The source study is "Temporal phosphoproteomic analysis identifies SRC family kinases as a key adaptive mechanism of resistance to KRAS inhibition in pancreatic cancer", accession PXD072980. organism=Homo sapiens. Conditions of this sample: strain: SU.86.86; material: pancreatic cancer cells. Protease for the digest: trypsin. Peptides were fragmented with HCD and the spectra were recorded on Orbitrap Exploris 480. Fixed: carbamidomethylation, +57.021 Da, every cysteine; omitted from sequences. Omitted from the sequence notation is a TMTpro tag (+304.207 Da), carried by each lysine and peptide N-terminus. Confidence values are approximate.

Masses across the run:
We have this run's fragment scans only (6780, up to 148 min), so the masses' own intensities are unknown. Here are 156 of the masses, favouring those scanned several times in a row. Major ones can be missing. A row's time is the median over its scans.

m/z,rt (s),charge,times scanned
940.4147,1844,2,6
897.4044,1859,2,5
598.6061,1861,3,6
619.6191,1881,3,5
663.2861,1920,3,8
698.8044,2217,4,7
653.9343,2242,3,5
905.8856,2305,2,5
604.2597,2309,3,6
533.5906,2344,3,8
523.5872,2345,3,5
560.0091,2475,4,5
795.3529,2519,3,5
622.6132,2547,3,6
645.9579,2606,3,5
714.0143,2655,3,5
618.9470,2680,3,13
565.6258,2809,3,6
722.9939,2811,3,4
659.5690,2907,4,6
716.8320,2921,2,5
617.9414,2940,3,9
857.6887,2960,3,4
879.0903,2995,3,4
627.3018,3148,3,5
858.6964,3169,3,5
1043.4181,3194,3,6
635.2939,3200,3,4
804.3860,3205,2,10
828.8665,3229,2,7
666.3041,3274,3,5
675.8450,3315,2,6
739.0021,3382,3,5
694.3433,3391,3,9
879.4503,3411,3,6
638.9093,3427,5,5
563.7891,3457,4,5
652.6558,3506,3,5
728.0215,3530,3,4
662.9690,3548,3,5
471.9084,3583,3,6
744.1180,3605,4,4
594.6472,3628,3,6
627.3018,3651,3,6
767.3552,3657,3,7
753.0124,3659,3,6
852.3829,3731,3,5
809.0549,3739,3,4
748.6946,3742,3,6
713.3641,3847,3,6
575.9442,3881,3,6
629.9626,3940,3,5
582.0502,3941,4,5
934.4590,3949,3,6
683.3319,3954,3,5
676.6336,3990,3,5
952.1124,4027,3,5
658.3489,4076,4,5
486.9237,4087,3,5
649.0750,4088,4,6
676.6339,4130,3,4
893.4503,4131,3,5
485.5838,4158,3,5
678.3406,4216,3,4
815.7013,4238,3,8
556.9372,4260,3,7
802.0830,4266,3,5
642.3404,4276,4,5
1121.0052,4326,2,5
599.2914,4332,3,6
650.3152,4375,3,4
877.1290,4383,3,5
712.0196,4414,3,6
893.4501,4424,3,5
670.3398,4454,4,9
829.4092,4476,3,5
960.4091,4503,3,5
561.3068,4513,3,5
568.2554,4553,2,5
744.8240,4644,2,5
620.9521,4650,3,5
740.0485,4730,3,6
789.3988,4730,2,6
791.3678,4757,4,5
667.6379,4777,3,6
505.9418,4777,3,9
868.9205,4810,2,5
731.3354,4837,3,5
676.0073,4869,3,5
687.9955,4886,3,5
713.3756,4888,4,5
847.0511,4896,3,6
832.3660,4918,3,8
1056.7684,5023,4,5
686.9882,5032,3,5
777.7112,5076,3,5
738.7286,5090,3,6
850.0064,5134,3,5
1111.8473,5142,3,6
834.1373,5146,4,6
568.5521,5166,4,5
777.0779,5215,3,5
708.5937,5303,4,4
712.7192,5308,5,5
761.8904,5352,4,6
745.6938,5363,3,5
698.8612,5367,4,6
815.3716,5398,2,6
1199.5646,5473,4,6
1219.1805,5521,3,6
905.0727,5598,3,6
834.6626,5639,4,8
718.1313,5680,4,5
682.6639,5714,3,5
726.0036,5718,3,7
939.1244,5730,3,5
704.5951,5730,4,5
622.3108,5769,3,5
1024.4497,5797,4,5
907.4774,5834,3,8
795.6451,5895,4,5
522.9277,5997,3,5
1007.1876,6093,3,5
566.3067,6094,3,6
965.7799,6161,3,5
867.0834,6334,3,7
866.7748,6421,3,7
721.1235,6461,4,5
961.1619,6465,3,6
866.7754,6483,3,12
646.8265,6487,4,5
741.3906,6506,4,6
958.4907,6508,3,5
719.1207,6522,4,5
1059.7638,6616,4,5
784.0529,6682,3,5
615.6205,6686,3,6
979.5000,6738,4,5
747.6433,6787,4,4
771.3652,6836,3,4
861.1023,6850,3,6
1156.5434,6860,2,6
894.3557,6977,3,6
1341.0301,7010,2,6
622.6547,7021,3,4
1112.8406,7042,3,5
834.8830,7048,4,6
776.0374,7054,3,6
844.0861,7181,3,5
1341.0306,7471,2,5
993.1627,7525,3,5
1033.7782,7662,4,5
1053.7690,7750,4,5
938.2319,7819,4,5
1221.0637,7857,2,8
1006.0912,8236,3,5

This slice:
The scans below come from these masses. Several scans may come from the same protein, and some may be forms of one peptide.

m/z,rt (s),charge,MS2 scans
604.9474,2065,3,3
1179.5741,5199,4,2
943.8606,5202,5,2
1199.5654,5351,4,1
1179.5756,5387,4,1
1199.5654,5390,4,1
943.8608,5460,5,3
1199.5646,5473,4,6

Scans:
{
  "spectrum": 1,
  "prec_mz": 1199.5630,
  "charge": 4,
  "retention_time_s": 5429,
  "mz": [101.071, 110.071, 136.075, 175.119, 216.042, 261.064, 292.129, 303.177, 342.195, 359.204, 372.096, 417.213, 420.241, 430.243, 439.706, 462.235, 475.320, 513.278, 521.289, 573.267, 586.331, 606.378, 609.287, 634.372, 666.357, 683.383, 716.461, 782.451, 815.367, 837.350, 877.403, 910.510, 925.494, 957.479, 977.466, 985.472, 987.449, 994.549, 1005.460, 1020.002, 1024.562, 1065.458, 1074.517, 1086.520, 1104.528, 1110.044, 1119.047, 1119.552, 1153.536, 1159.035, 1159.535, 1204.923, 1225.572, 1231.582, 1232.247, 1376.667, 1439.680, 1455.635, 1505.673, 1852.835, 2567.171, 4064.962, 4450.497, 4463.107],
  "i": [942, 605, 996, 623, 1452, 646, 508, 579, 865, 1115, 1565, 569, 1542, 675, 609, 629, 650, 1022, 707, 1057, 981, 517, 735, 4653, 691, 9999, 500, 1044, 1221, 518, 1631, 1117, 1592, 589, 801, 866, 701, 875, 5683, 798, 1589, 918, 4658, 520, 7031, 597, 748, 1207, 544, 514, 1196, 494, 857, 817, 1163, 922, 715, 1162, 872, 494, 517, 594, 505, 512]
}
Peak identities:
101.071 immonium Q
110.071 immonium H
136.075 immonium Y
175.119 y1
216.042 immonium Y(ph)
292.129 int. YQ
303.177 y2
342.195 y6++
372.096 int. Y[+79.9663]Q
420.241 b1
462.235 int. QGIY
521.289 b2
573.267 int. PPSYQ
586.331 y5
606.378 a3
634.372 b3
666.357 y6-NH3
683.383 y6
782.451 y7
877.403 b4
910.510 y8
977.466 a5
987.449 b5-H2O
1005.460 b5
1086.520 b6-H2O
1104.528 b6
1153.536 y9
1159.035 y20++
1159.535 y20++ 13C
Best match: DTIY[+79.9663]QVPPSYQNQGIYQVPTGHGTQEQEVY[+79.9663]QVPPSVQR, probability 0.55; or DTIY[+79.9663]QVPPSY[+79.9663]QNQGIYQVPTGHGTQEQEVYQVPPSVQR, probability 0.15; or DTIY[+79.9663]QVPPSYQNQGIY[+79.9663]QVPTGHGTQEQEVYQVPPSVQR, probability 0.10; or DTIY[+79.9663]QVPPSYQNQGIYQVPT[+79.9663]GHGTQEQEVYQVPPSVQR, probability 0.05
The fragments leave the site open.

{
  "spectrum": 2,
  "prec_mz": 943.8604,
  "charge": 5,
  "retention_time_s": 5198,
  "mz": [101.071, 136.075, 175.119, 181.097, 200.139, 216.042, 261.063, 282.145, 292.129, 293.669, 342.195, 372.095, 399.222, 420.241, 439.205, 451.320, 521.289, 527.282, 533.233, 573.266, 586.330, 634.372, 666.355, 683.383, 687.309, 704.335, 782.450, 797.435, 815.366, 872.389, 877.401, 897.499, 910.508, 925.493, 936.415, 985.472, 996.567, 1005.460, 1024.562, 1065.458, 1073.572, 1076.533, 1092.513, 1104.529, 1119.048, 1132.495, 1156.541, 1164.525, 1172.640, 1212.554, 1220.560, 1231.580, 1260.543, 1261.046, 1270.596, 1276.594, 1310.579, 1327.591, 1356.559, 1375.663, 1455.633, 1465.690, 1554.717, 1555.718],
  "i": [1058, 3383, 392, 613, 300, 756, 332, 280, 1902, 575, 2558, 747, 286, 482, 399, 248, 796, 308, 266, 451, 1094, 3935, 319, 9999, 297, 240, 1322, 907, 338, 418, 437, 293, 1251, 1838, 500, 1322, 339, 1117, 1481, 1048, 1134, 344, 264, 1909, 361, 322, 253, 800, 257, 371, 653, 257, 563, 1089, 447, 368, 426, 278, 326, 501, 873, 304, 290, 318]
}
Peak identities:
101.071 immonium Q
136.075 immonium Y
175.119 y1
216.042 immonium Y(ph)
282.145 int. PPS
292.129 int. YQ
293.669 y5++
342.195 y6++
372.095 int. Y[+79.9663]Q
420.241 b1
521.289 b2
586.330 y5
634.372 b3
666.355 y6-NH3
683.383 y6
782.450 y7
797.435 b4
897.499 a5
910.508 y8
925.493 b5
996.567 a6
1024.562 b6
1073.572 y9
1119.048 y20++
1172.640 y10
Best match: DTIYQVPPSY[+79.9663]QNQGIYQVPTGHGTQEQEVYQVPPSVQR, probability 0.35; or DTIYQVPPSYQNQGIY[+79.9663]QVPTGHGTQEQEVYQVPPSVQR, probability 0.30; or DTIY[+79.9663]QVPPSYQNQGIYQVPTGHGTQEQEVYQVPPSVQR, probability 0.10; or DTIYQVPPS[+79.9663]YQNQGIYQVPTGHGTQEQEVYQVPPSVQR, probability 0.05; or anything else, probability 0.20
The fragments leave the site open.

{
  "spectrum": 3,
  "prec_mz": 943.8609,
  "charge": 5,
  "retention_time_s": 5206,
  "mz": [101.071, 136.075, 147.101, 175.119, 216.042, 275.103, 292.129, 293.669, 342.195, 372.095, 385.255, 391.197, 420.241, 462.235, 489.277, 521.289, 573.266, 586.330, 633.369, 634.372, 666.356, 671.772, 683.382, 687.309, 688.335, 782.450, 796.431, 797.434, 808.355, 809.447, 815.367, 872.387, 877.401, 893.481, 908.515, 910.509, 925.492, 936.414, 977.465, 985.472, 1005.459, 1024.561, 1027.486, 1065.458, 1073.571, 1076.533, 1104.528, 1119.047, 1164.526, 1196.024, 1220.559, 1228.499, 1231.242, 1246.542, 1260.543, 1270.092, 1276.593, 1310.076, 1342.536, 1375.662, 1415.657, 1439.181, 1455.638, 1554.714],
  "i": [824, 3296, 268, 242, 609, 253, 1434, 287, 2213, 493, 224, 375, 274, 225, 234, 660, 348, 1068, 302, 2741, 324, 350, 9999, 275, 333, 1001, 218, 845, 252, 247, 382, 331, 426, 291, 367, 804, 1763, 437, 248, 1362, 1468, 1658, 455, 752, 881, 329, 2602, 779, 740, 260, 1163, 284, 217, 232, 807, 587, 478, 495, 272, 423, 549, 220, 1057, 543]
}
Peak identities:
101.071 immonium Q
136.075 immonium Y
175.119 y1
216.042 immonium Y(ph)
292.129 int. YQ
293.669 y5++
342.195 y6++
372.095 int. Y[+79.9663]Q
391.197 int. YQV
420.241 b1
489.277 y4
521.289 b2
573.266 int. PPSYQ
586.330 y5
634.372 b3
666.356 y6-NH3
683.382 y6
687.309 int. PPSYQN
782.450 y7
797.434 b4
893.481 y8-NH3
910.509 y8
925.492 b5
1024.561 b6
1073.571 y9
1119.047 y20++
1231.242 y32+++
1439.181 y25++
Best match: DTIYQVPPSYQNQGIY[+79.9663]QVPTGHGTQEQEVYQVPPSVQR, probability 0.60; or DTIYQVPPSY[+79.9663]QNQGIYQVPTGHGTQEQEVYQVPPSVQR, probability 0.15; or DTIY[+79.9663]QVPPSYQNQGIYQVPTGHGTQEQEVYQVPPSVQR, probability 0.10; or anything else, probability 0.15
The fragments leave the site open.

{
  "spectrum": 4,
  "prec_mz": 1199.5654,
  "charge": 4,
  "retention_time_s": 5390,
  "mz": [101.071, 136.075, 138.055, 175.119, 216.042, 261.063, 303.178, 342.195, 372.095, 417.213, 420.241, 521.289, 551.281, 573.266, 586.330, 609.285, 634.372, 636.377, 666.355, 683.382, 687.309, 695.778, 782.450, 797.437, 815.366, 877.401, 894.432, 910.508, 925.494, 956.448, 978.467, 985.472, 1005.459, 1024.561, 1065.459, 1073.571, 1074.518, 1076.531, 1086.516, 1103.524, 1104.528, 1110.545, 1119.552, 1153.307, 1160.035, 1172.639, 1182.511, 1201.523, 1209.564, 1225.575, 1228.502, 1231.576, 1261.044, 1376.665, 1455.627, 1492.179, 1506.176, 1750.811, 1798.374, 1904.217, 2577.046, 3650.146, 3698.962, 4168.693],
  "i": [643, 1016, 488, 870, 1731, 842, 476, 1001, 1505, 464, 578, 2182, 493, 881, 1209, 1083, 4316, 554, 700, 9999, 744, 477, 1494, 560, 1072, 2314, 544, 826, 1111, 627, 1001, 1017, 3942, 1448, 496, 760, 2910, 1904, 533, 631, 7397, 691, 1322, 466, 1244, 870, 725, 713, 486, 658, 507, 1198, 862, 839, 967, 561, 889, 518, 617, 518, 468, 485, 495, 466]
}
Peak identities:
101.071 immonium Q
136.075 immonium Y
175.119 y1
216.042 immonium Y(ph)
303.178 y2
342.195 y6++
372.095 int. Y[+79.9663]Q
420.241 b1
521.289 b2
586.330 y5
634.372 b3
666.355 y6-NH3
683.382 y6
782.450 y7
877.401 b4
910.508 y8
1005.459 b5
1073.571 y9
1076.531 a6
1086.516 b6-H2O
1104.528 b6
1110.545 y20-NH3++
1172.639 y10
Best match: DTIY[+79.9663]QVPPSY[+79.9663]QNQGIYQVPTGHGTQEQEVYQVPPSVQR, probability 0.35; or DTIY[+79.9663]QVPPSYQNQGIY[+79.9663]QVPTGHGTQEQEVYQVPPSVQR, probability 0.35; or DTIY[+79.9663]QVPPSYQNQGIYQVPT[+79.9663]GHGTQEQEVYQVPPSVQR, probability 0.05; or DTIY[+79.9663]QVPPSYQNQGIYQVPTGHGT[+79.9663]QEQEVYQVPPSVQR, probability 0.05; or anything else, probability 0.20
The fragments leave the site open.

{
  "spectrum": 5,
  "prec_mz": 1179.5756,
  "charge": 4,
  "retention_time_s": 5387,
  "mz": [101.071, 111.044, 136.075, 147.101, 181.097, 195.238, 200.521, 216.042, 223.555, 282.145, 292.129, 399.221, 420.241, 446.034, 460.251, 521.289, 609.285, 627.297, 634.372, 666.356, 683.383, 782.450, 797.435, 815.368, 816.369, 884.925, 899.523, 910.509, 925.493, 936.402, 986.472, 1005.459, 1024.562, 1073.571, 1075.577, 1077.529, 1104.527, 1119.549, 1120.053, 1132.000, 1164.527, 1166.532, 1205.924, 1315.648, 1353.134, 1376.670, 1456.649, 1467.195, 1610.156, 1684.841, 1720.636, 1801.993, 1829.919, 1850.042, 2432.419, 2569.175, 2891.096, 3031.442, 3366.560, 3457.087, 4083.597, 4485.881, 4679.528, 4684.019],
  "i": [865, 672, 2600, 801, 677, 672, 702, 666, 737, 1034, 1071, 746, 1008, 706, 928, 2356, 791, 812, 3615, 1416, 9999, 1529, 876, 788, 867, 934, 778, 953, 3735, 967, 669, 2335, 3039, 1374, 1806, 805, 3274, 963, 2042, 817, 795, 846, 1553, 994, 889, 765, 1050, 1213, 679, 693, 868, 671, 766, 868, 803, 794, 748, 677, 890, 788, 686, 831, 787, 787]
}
Peak identities:
101.071 immonium Q
136.075 immonium Y
216.042 immonium Y(ph)
282.145 int. PPS
292.129 int. YQ
420.241 b1
521.289 b2
634.372 b3
666.356 y6-NH3
683.383 y6
782.450 y7
797.435 b4
910.509 y8
925.493 b5
1024.562 b6
1073.571 y9
1166.532 y30+++
Best match: DTIYQVPPSY[+79.9663]QNQGIYQVPTGHGTQEQEVYQVPPSVQR, probability 0.45; or DTIYQVPPSYQNQGIY[+79.9663]QVPTGHGTQEQEVYQVPPSVQR, probability 0.35; or anything else, probability 0.20
The fragments leave the site open.

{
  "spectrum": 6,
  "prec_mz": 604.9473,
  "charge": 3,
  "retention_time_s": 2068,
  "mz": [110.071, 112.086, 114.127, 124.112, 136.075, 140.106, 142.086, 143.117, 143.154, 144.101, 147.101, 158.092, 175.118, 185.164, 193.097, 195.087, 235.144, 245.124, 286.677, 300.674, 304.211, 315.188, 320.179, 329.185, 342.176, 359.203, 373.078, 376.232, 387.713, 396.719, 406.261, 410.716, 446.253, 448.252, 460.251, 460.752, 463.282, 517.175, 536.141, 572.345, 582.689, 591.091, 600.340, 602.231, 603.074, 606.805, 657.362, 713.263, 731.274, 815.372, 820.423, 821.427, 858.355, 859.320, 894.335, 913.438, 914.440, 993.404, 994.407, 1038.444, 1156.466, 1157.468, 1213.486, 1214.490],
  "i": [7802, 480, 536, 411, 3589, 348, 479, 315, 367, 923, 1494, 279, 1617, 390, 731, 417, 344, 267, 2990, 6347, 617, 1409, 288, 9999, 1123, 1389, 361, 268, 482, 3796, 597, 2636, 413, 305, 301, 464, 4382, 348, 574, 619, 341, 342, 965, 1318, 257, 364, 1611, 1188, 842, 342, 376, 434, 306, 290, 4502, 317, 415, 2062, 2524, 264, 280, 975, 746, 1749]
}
Peak identities:
110.071 immonium H
112.086 immonium R-NH3
136.075 immonium Y
158.092 y1-NH3
175.118 y1
195.087 int. GH
245.124 y2-NH3
300.674 b3++
320.179 b4-H2O++
329.185 b4++
342.176 y3-NH3
359.203 y3
373.078 int. EY[+79.9663]
406.261 b1
410.716 b5++
460.251 b6++
463.282 b2
536.141 int. YEY[+79.9663]
572.345 a3
600.340 b3
602.231 y4
657.362 b4
713.263 y5-H2O
731.274 y5
820.423 b5
894.335 y6
993.404 y7
994.407 y7 13C
1156.466 y8
1213.486 y9
Best match: TGHGYVYEY[+79.9663]PSR, probability 0.99

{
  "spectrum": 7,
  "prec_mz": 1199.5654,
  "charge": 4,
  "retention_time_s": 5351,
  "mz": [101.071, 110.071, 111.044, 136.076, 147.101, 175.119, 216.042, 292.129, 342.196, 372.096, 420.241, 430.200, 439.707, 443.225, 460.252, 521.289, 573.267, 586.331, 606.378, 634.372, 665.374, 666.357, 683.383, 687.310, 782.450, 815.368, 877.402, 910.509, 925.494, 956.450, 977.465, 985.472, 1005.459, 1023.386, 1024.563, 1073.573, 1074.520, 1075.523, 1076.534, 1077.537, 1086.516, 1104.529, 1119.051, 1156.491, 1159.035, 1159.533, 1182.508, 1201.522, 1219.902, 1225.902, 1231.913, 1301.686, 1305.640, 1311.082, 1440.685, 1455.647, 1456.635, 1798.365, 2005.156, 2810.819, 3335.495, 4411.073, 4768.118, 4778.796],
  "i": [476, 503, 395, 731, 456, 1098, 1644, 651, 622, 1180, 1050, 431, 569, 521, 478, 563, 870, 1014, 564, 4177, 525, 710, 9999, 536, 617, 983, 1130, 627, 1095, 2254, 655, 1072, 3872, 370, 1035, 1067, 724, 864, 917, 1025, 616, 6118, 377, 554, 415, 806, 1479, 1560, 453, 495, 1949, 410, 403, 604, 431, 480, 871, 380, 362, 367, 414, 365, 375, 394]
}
Peak identities:
101.071 immonium Q
110.071 immonium H
136.076 immonium Y
175.119 y1
216.042 immonium Y(ph)
292.129 int. YQ
342.196 y6++
372.096 int. Y[+79.9663]Q
420.241 b1
521.289 b2
586.331 y5
606.378 a3
634.372 b3
665.374 y6-H2O
666.357 y6-NH3
683.383 y6
782.450 y7
877.402 b4
910.509 y8
977.465 a5
1005.459 b5
1073.573 y9
1076.534 a6
1077.537 a6 13C
1086.516 b6-H2O
1104.529 b6
1119.051 y20++
1301.686 y11
1305.640 y23-NH3++
Best match: DTIY[+79.9663]QVPPSY[+79.9663]QNQGIYQVPTGHGTQEQEVYQVPPSVQR, probability 0.35; or DTIY[+79.9663]QVPPSYQNQGIY[+79.9663]QVPTGHGTQEQEVYQVPPSVQR, probability 0.35; or DTIY[+79.9663]QVPPSYQNQGIYQVPTGHGT[+79.9663]QEQEVYQVPPSVQR, probability 0.10; or DTIY[+79.9663]QVPPSYQNQGIYQVPT[+79.9663]GHGTQEQEVYQVPPSVQR, probability 0.05; or anything else, probability 0.15
The fragments leave the site open.

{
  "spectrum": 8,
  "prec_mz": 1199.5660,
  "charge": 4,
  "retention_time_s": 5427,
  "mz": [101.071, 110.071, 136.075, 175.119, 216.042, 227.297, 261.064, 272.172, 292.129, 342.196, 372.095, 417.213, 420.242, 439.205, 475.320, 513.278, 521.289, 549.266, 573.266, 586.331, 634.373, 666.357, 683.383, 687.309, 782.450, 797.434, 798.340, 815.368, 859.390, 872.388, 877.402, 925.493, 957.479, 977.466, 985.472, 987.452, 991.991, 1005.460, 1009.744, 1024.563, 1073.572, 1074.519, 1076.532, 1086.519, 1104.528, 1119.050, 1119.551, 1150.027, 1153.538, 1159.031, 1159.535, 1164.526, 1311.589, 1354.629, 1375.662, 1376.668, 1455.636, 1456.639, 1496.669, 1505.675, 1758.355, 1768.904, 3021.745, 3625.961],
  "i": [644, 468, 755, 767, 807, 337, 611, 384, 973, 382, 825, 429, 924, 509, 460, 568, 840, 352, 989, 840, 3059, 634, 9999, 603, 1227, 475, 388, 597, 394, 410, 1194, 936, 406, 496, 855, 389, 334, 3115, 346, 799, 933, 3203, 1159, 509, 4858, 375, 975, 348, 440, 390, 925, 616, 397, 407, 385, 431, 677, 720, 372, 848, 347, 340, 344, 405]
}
Peak identities:
101.071 immonium Q
110.071 immonium H
136.075 immonium Y
175.119 y1
216.042 immonium Y(ph)
292.129 int. YQ
342.196 y6++
372.095 int. Y[+79.9663]Q
420.242 b1
521.289 b2
573.266 int. PPSYQ
586.331 y5
634.373 b3
666.357 y6-NH3
683.383 y6
687.309 int. PPSYQN
782.450 y7
859.390 b4-H2O
877.402 b4
977.466 a5
987.452 b5-H2O
1005.460 b5
1076.532 a6
1086.519 b6-H2O
1104.528 b6
1150.027 y20-H2O++
1153.538 y9
1159.031 y20++
1159.535 y20++ 13C
Best match: DTIY[+79.9663]QVPPSYQNQGIYQVPTGHGTQEQEVY[+79.9663]QVPPSVQR, probability 0.25; or DTIY[+79.9663]QVPPSY[+79.9663]QNQGIYQVPTGHGTQEQEVYQVPPSVQR, probability 0.25; or DTIY[+79.9663]QVPPSYQNQGIY[+79.9663]QVPTGHGTQEQEVYQVPPSVQR, probability 0.25; or anything else, probability 0.25
The fragments leave the site open.

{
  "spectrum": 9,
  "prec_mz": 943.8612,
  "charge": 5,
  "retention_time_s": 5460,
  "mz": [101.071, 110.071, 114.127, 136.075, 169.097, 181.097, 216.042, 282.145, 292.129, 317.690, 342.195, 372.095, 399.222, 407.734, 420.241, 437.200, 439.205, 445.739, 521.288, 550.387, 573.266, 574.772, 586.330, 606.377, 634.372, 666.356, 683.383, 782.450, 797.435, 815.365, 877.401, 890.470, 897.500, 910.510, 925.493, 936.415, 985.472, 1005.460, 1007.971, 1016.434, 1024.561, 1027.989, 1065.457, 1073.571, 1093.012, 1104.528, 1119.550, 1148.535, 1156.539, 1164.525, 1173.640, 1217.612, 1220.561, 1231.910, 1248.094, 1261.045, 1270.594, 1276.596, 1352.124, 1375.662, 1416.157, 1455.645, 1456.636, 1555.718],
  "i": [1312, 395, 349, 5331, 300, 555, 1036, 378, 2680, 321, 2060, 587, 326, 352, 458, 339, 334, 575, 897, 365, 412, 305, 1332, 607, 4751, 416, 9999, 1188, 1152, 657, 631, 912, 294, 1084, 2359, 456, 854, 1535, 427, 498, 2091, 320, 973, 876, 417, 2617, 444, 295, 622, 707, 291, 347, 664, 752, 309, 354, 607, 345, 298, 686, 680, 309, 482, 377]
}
Peak identities:
101.071 immonium Q
110.071 immonium H
136.075 immonium Y
216.042 immonium Y(ph)
282.145 int. PPS
292.129 int. YQ
342.195 y6++
372.095 int. Y[+79.9663]Q
420.241 b1
521.288 b2
586.330 y5
606.377 a3
634.372 b3
666.356 y6-NH3
683.383 y6
782.450 y7
797.435 b4
897.500 a5
910.510 y8
925.493 b5
1024.561 b6
1073.571 y9
Best match: DTIYQVPPSY[+79.9663]QNQGIYQVPTGHGTQEQEVYQVPPSVQR, probability 0.30; or DTIYQVPPSYQNQGIY[+79.9663]QVPTGHGTQEQEVYQVPPSVQR, probability 0.25; or DTIY[+79.9663]QVPPSYQNQGIYQVPTGHGTQEQEVYQVPPSVQR, probability 0.20; or DTIYQVPPSYQNQGIYQVPTGHGT[+79.9663]QEQEVYQVPPSVQR, probability 0.05; or anything else, probability 0.20
The fragments leave the site open.

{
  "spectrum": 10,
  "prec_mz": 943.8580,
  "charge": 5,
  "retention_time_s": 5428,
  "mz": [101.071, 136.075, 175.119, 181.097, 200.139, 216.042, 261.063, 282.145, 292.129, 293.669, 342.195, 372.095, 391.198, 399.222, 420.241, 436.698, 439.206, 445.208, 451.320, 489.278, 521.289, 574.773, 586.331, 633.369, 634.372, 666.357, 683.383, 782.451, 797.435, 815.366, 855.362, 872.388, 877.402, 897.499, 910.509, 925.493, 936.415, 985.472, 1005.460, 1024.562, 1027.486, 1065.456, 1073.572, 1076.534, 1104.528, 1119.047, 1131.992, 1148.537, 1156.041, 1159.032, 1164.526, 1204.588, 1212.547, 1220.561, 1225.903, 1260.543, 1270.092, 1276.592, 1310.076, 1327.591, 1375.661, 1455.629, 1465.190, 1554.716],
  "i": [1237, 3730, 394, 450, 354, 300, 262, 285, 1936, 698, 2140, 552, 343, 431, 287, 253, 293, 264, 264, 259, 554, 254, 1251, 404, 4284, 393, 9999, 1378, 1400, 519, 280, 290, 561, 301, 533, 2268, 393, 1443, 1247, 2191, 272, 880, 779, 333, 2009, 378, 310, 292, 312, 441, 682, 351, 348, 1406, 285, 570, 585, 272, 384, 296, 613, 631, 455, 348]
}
Peak identities:
101.071 immonium Q
136.075 immonium Y
175.119 y1
216.042 immonium Y(ph)
282.145 int. PPS
292.129 int. YQ
293.669 y5++
342.195 y6++
372.095 int. Y[+79.9663]Q
391.198 int. YQV
420.241 b1
489.278 y4
521.289 b2
586.331 y5
634.372 b3
666.357 y6-NH3
683.383 y6
782.451 y7
797.435 b4
897.499 a5
910.509 y8
925.493 b5
1024.562 b6
1073.572 y9
1119.047 y20++
Best match: DTIYQVPPSY[+79.9663]QNQGIYQVPTGHGTQEQEVYQVPPSVQR, probability 0.25; or DTIYQVPPSYQNQGIY[+79.9663]QVPTGHGTQEQEVYQVPPSVQR, probability 0.25; or DTIYQVPPSYQNQGIYQVPTGHGT[+79.9663]QEQEVYQVPPSVQR, probability 0.10; or DTIYQVPPSYQNQGIYQVPT[+79.9663]GHGTQEQEVYQVPPSVQR, probability 0.10; or anything else, probability 0.30
The fragments leave the site open.

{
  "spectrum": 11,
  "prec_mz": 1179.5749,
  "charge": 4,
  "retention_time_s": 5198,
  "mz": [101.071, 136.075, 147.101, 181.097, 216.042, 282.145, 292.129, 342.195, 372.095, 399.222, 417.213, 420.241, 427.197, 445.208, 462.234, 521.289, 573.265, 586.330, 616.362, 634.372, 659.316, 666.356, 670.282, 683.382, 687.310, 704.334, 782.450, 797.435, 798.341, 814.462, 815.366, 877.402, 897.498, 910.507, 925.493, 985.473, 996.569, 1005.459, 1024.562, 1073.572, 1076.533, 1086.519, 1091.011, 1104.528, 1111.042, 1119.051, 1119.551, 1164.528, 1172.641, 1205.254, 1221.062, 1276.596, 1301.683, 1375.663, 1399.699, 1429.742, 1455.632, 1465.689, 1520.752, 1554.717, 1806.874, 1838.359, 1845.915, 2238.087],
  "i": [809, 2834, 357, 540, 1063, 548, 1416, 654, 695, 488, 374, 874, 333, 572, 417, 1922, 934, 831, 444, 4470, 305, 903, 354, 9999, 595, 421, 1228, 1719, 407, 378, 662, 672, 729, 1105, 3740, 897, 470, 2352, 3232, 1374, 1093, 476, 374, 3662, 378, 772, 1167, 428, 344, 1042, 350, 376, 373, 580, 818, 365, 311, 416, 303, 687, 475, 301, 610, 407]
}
Peak identities:
101.071 immonium Q
136.075 immonium Y
216.042 immonium Y(ph)
282.145 int. PPS
292.129 int. YQ
342.195 y6++
372.095 int. Y[+79.9663]Q
420.241 b1
462.234 int. QGIY
521.289 b2
586.330 y5
616.362 b3-H2O
634.372 b3
666.356 y6-NH3
683.382 y6
782.450 y7
797.435 b4
897.498 a5
910.507 y8
925.493 b5
996.569 a6
1024.562 b6
1073.572 y9
1119.051 y20++
1119.551 y20++ 13C
1172.641 y10
1301.683 y11
1429.742 y12
Best match: DTIYQVPPSY[+79.9663]QNQGIYQVPTGHGTQEQEVYQVPPSVQR, probability 0.40; or DTIYQVPPSYQNQGIY[+79.9663]QVPTGHGTQEQEVYQVPPSVQR, probability 0.40; or anything else, probability 0.20
The fragments leave the site open.

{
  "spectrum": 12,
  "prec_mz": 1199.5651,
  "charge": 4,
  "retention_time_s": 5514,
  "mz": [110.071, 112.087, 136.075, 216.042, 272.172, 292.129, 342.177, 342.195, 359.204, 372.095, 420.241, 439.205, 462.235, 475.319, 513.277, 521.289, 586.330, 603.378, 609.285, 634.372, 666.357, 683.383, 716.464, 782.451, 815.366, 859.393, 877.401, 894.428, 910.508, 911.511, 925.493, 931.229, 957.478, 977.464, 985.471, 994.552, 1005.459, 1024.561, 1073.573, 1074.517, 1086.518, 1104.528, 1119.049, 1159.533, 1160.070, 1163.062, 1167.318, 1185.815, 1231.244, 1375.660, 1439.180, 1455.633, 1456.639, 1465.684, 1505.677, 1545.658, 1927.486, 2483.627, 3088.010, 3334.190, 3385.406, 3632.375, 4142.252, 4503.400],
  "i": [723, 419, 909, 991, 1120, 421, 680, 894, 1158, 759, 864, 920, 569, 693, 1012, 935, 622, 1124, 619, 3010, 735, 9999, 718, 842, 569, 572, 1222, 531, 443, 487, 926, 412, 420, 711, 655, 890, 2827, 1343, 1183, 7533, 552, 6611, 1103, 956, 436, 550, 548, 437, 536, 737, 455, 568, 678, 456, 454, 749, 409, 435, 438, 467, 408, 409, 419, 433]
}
Peak identities:
110.071 immonium H
112.087 immonium R-NH3
136.075 immonium Y
216.042 immonium Y(ph)
292.129 int. YQ
342.195 y6++
372.095 int. Y[+79.9663]Q
420.241 b1
521.289 b2
586.330 y5
634.372 b3
666.357 y6-NH3
683.383 y6
782.451 y7
859.393 b4-H2O
877.401 b4
910.508 y8
911.511 y8 13C
977.464 a5
1005.459 b5
1073.573 y9
1086.518 b6-H2O
1104.528 b6
1119.049 y20++
1160.070 y21-NH3++
1231.244 y32+++
1439.180 y25++
Best match: DTIY[+79.9663]QVPPSYQNQGIY[+79.9663]QVPTGHGTQEQEVYQVPPSVQR, probability 0.75; or DTIY[+79.9663]QVPPSY[+79.9663]QNQGIYQVPTGHGTQEQEVYQVPPSVQR, probability 0.10; or anything else, probability 0.15
The fragments leave the site open.

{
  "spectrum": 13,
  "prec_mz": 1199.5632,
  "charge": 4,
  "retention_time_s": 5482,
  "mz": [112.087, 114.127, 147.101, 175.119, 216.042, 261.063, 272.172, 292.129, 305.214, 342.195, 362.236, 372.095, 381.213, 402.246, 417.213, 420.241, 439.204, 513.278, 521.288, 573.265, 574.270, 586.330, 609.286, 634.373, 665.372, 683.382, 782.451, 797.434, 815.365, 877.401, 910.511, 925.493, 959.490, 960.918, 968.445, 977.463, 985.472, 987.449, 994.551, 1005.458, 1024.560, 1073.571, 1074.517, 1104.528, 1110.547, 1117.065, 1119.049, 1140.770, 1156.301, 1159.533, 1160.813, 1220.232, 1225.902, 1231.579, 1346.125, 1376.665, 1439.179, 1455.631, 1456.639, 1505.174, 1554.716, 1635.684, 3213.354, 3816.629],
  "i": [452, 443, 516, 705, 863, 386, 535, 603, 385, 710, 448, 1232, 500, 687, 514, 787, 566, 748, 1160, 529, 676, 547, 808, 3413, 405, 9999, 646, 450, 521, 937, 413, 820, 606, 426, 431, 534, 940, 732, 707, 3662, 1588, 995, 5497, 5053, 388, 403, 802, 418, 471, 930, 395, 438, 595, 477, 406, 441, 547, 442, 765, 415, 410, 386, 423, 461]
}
Peak identities:
112.087 immonium R-NH3
175.119 y1
216.042 immonium Y(ph)
292.129 int. YQ
305.214 cleaved tag
342.195 y6++
372.095 int. Y[+79.9663]Q
381.213 int. VPPS
402.246 y3
420.241 b1
521.288 b2
573.265 int. PPSYQ
586.330 y5
634.373 b3
665.372 y6-H2O
683.382 y6
782.451 y7
877.401 b4
910.511 y8
977.463 a5
987.449 b5-H2O
1005.458 b5
1073.571 y9
1104.528 b6
1119.049 y20++
1439.179 y25++
Best match: DTIY[+79.9663]QVPPSYQNQGIY[+79.9663]QVPTGHGTQEQEVYQVPPSVQR, probability 0.75; or DTIY[+79.9663]QVPPSY[+79.9663]QNQGIYQVPTGHGTQEQEVYQVPPSVQR, probability 0.15; or anything else, probability 0.10
The fragments leave the site open.

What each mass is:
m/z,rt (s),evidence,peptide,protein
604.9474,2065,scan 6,TGHGYVYEY[+79.9663]PSR,NEDD9
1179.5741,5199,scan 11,DTIYQVPPSY[+79.9663]QNQGIYQVPTGHGTQEQEVYQVPPSVQR (only a guess),"NEDD9, if the peptide is right"
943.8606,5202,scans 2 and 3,DTIYQVPPSYQNQGIY[+79.9663]QVPTGHGTQEQEVYQVPPSVQR (site uncertain),NEDD9
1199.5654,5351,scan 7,DTIY[+79.9663]QVPPSY[+79.9663]QNQGIYQVPTGHGTQEQEVYQVPPSVQR (site uncertain),NEDD9
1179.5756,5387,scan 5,DTIYQVPPSY[+79.9663]QNQGIYQVPTGHGTQEQEVYQVPPSVQR (only a guess),"NEDD9, if the peptide is right"
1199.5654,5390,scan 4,DTIY[+79.9663]QVPPSY[+79.9663]QNQGIYQVPTGHGTQEQEVYQVPPSVQR (site uncertain),NEDD9
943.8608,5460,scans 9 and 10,DTIYQVPPSY[+79.9663]QNQGIYQVPTGHGTQEQEVYQVPPSVQR (only a guess),"NEDD9, if the peptide is right"
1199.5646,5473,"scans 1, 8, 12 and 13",DTIY[+79.9663]QVPPSYQNQGIY[+79.9663]QVPTGHGTQEQEVYQVPPSVQR (site uncertain),NEDD9

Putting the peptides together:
- Scans 1, 2, 3, 4, 6, 7, 12 and 13: 2 peptides of Enhancer of filamentation 1 (NEDD9, Q14511). These scans cover residues 103-140 and 160-171 of its 834 residues. Scans 5, 8, 9, 10 and 11 may belong here too.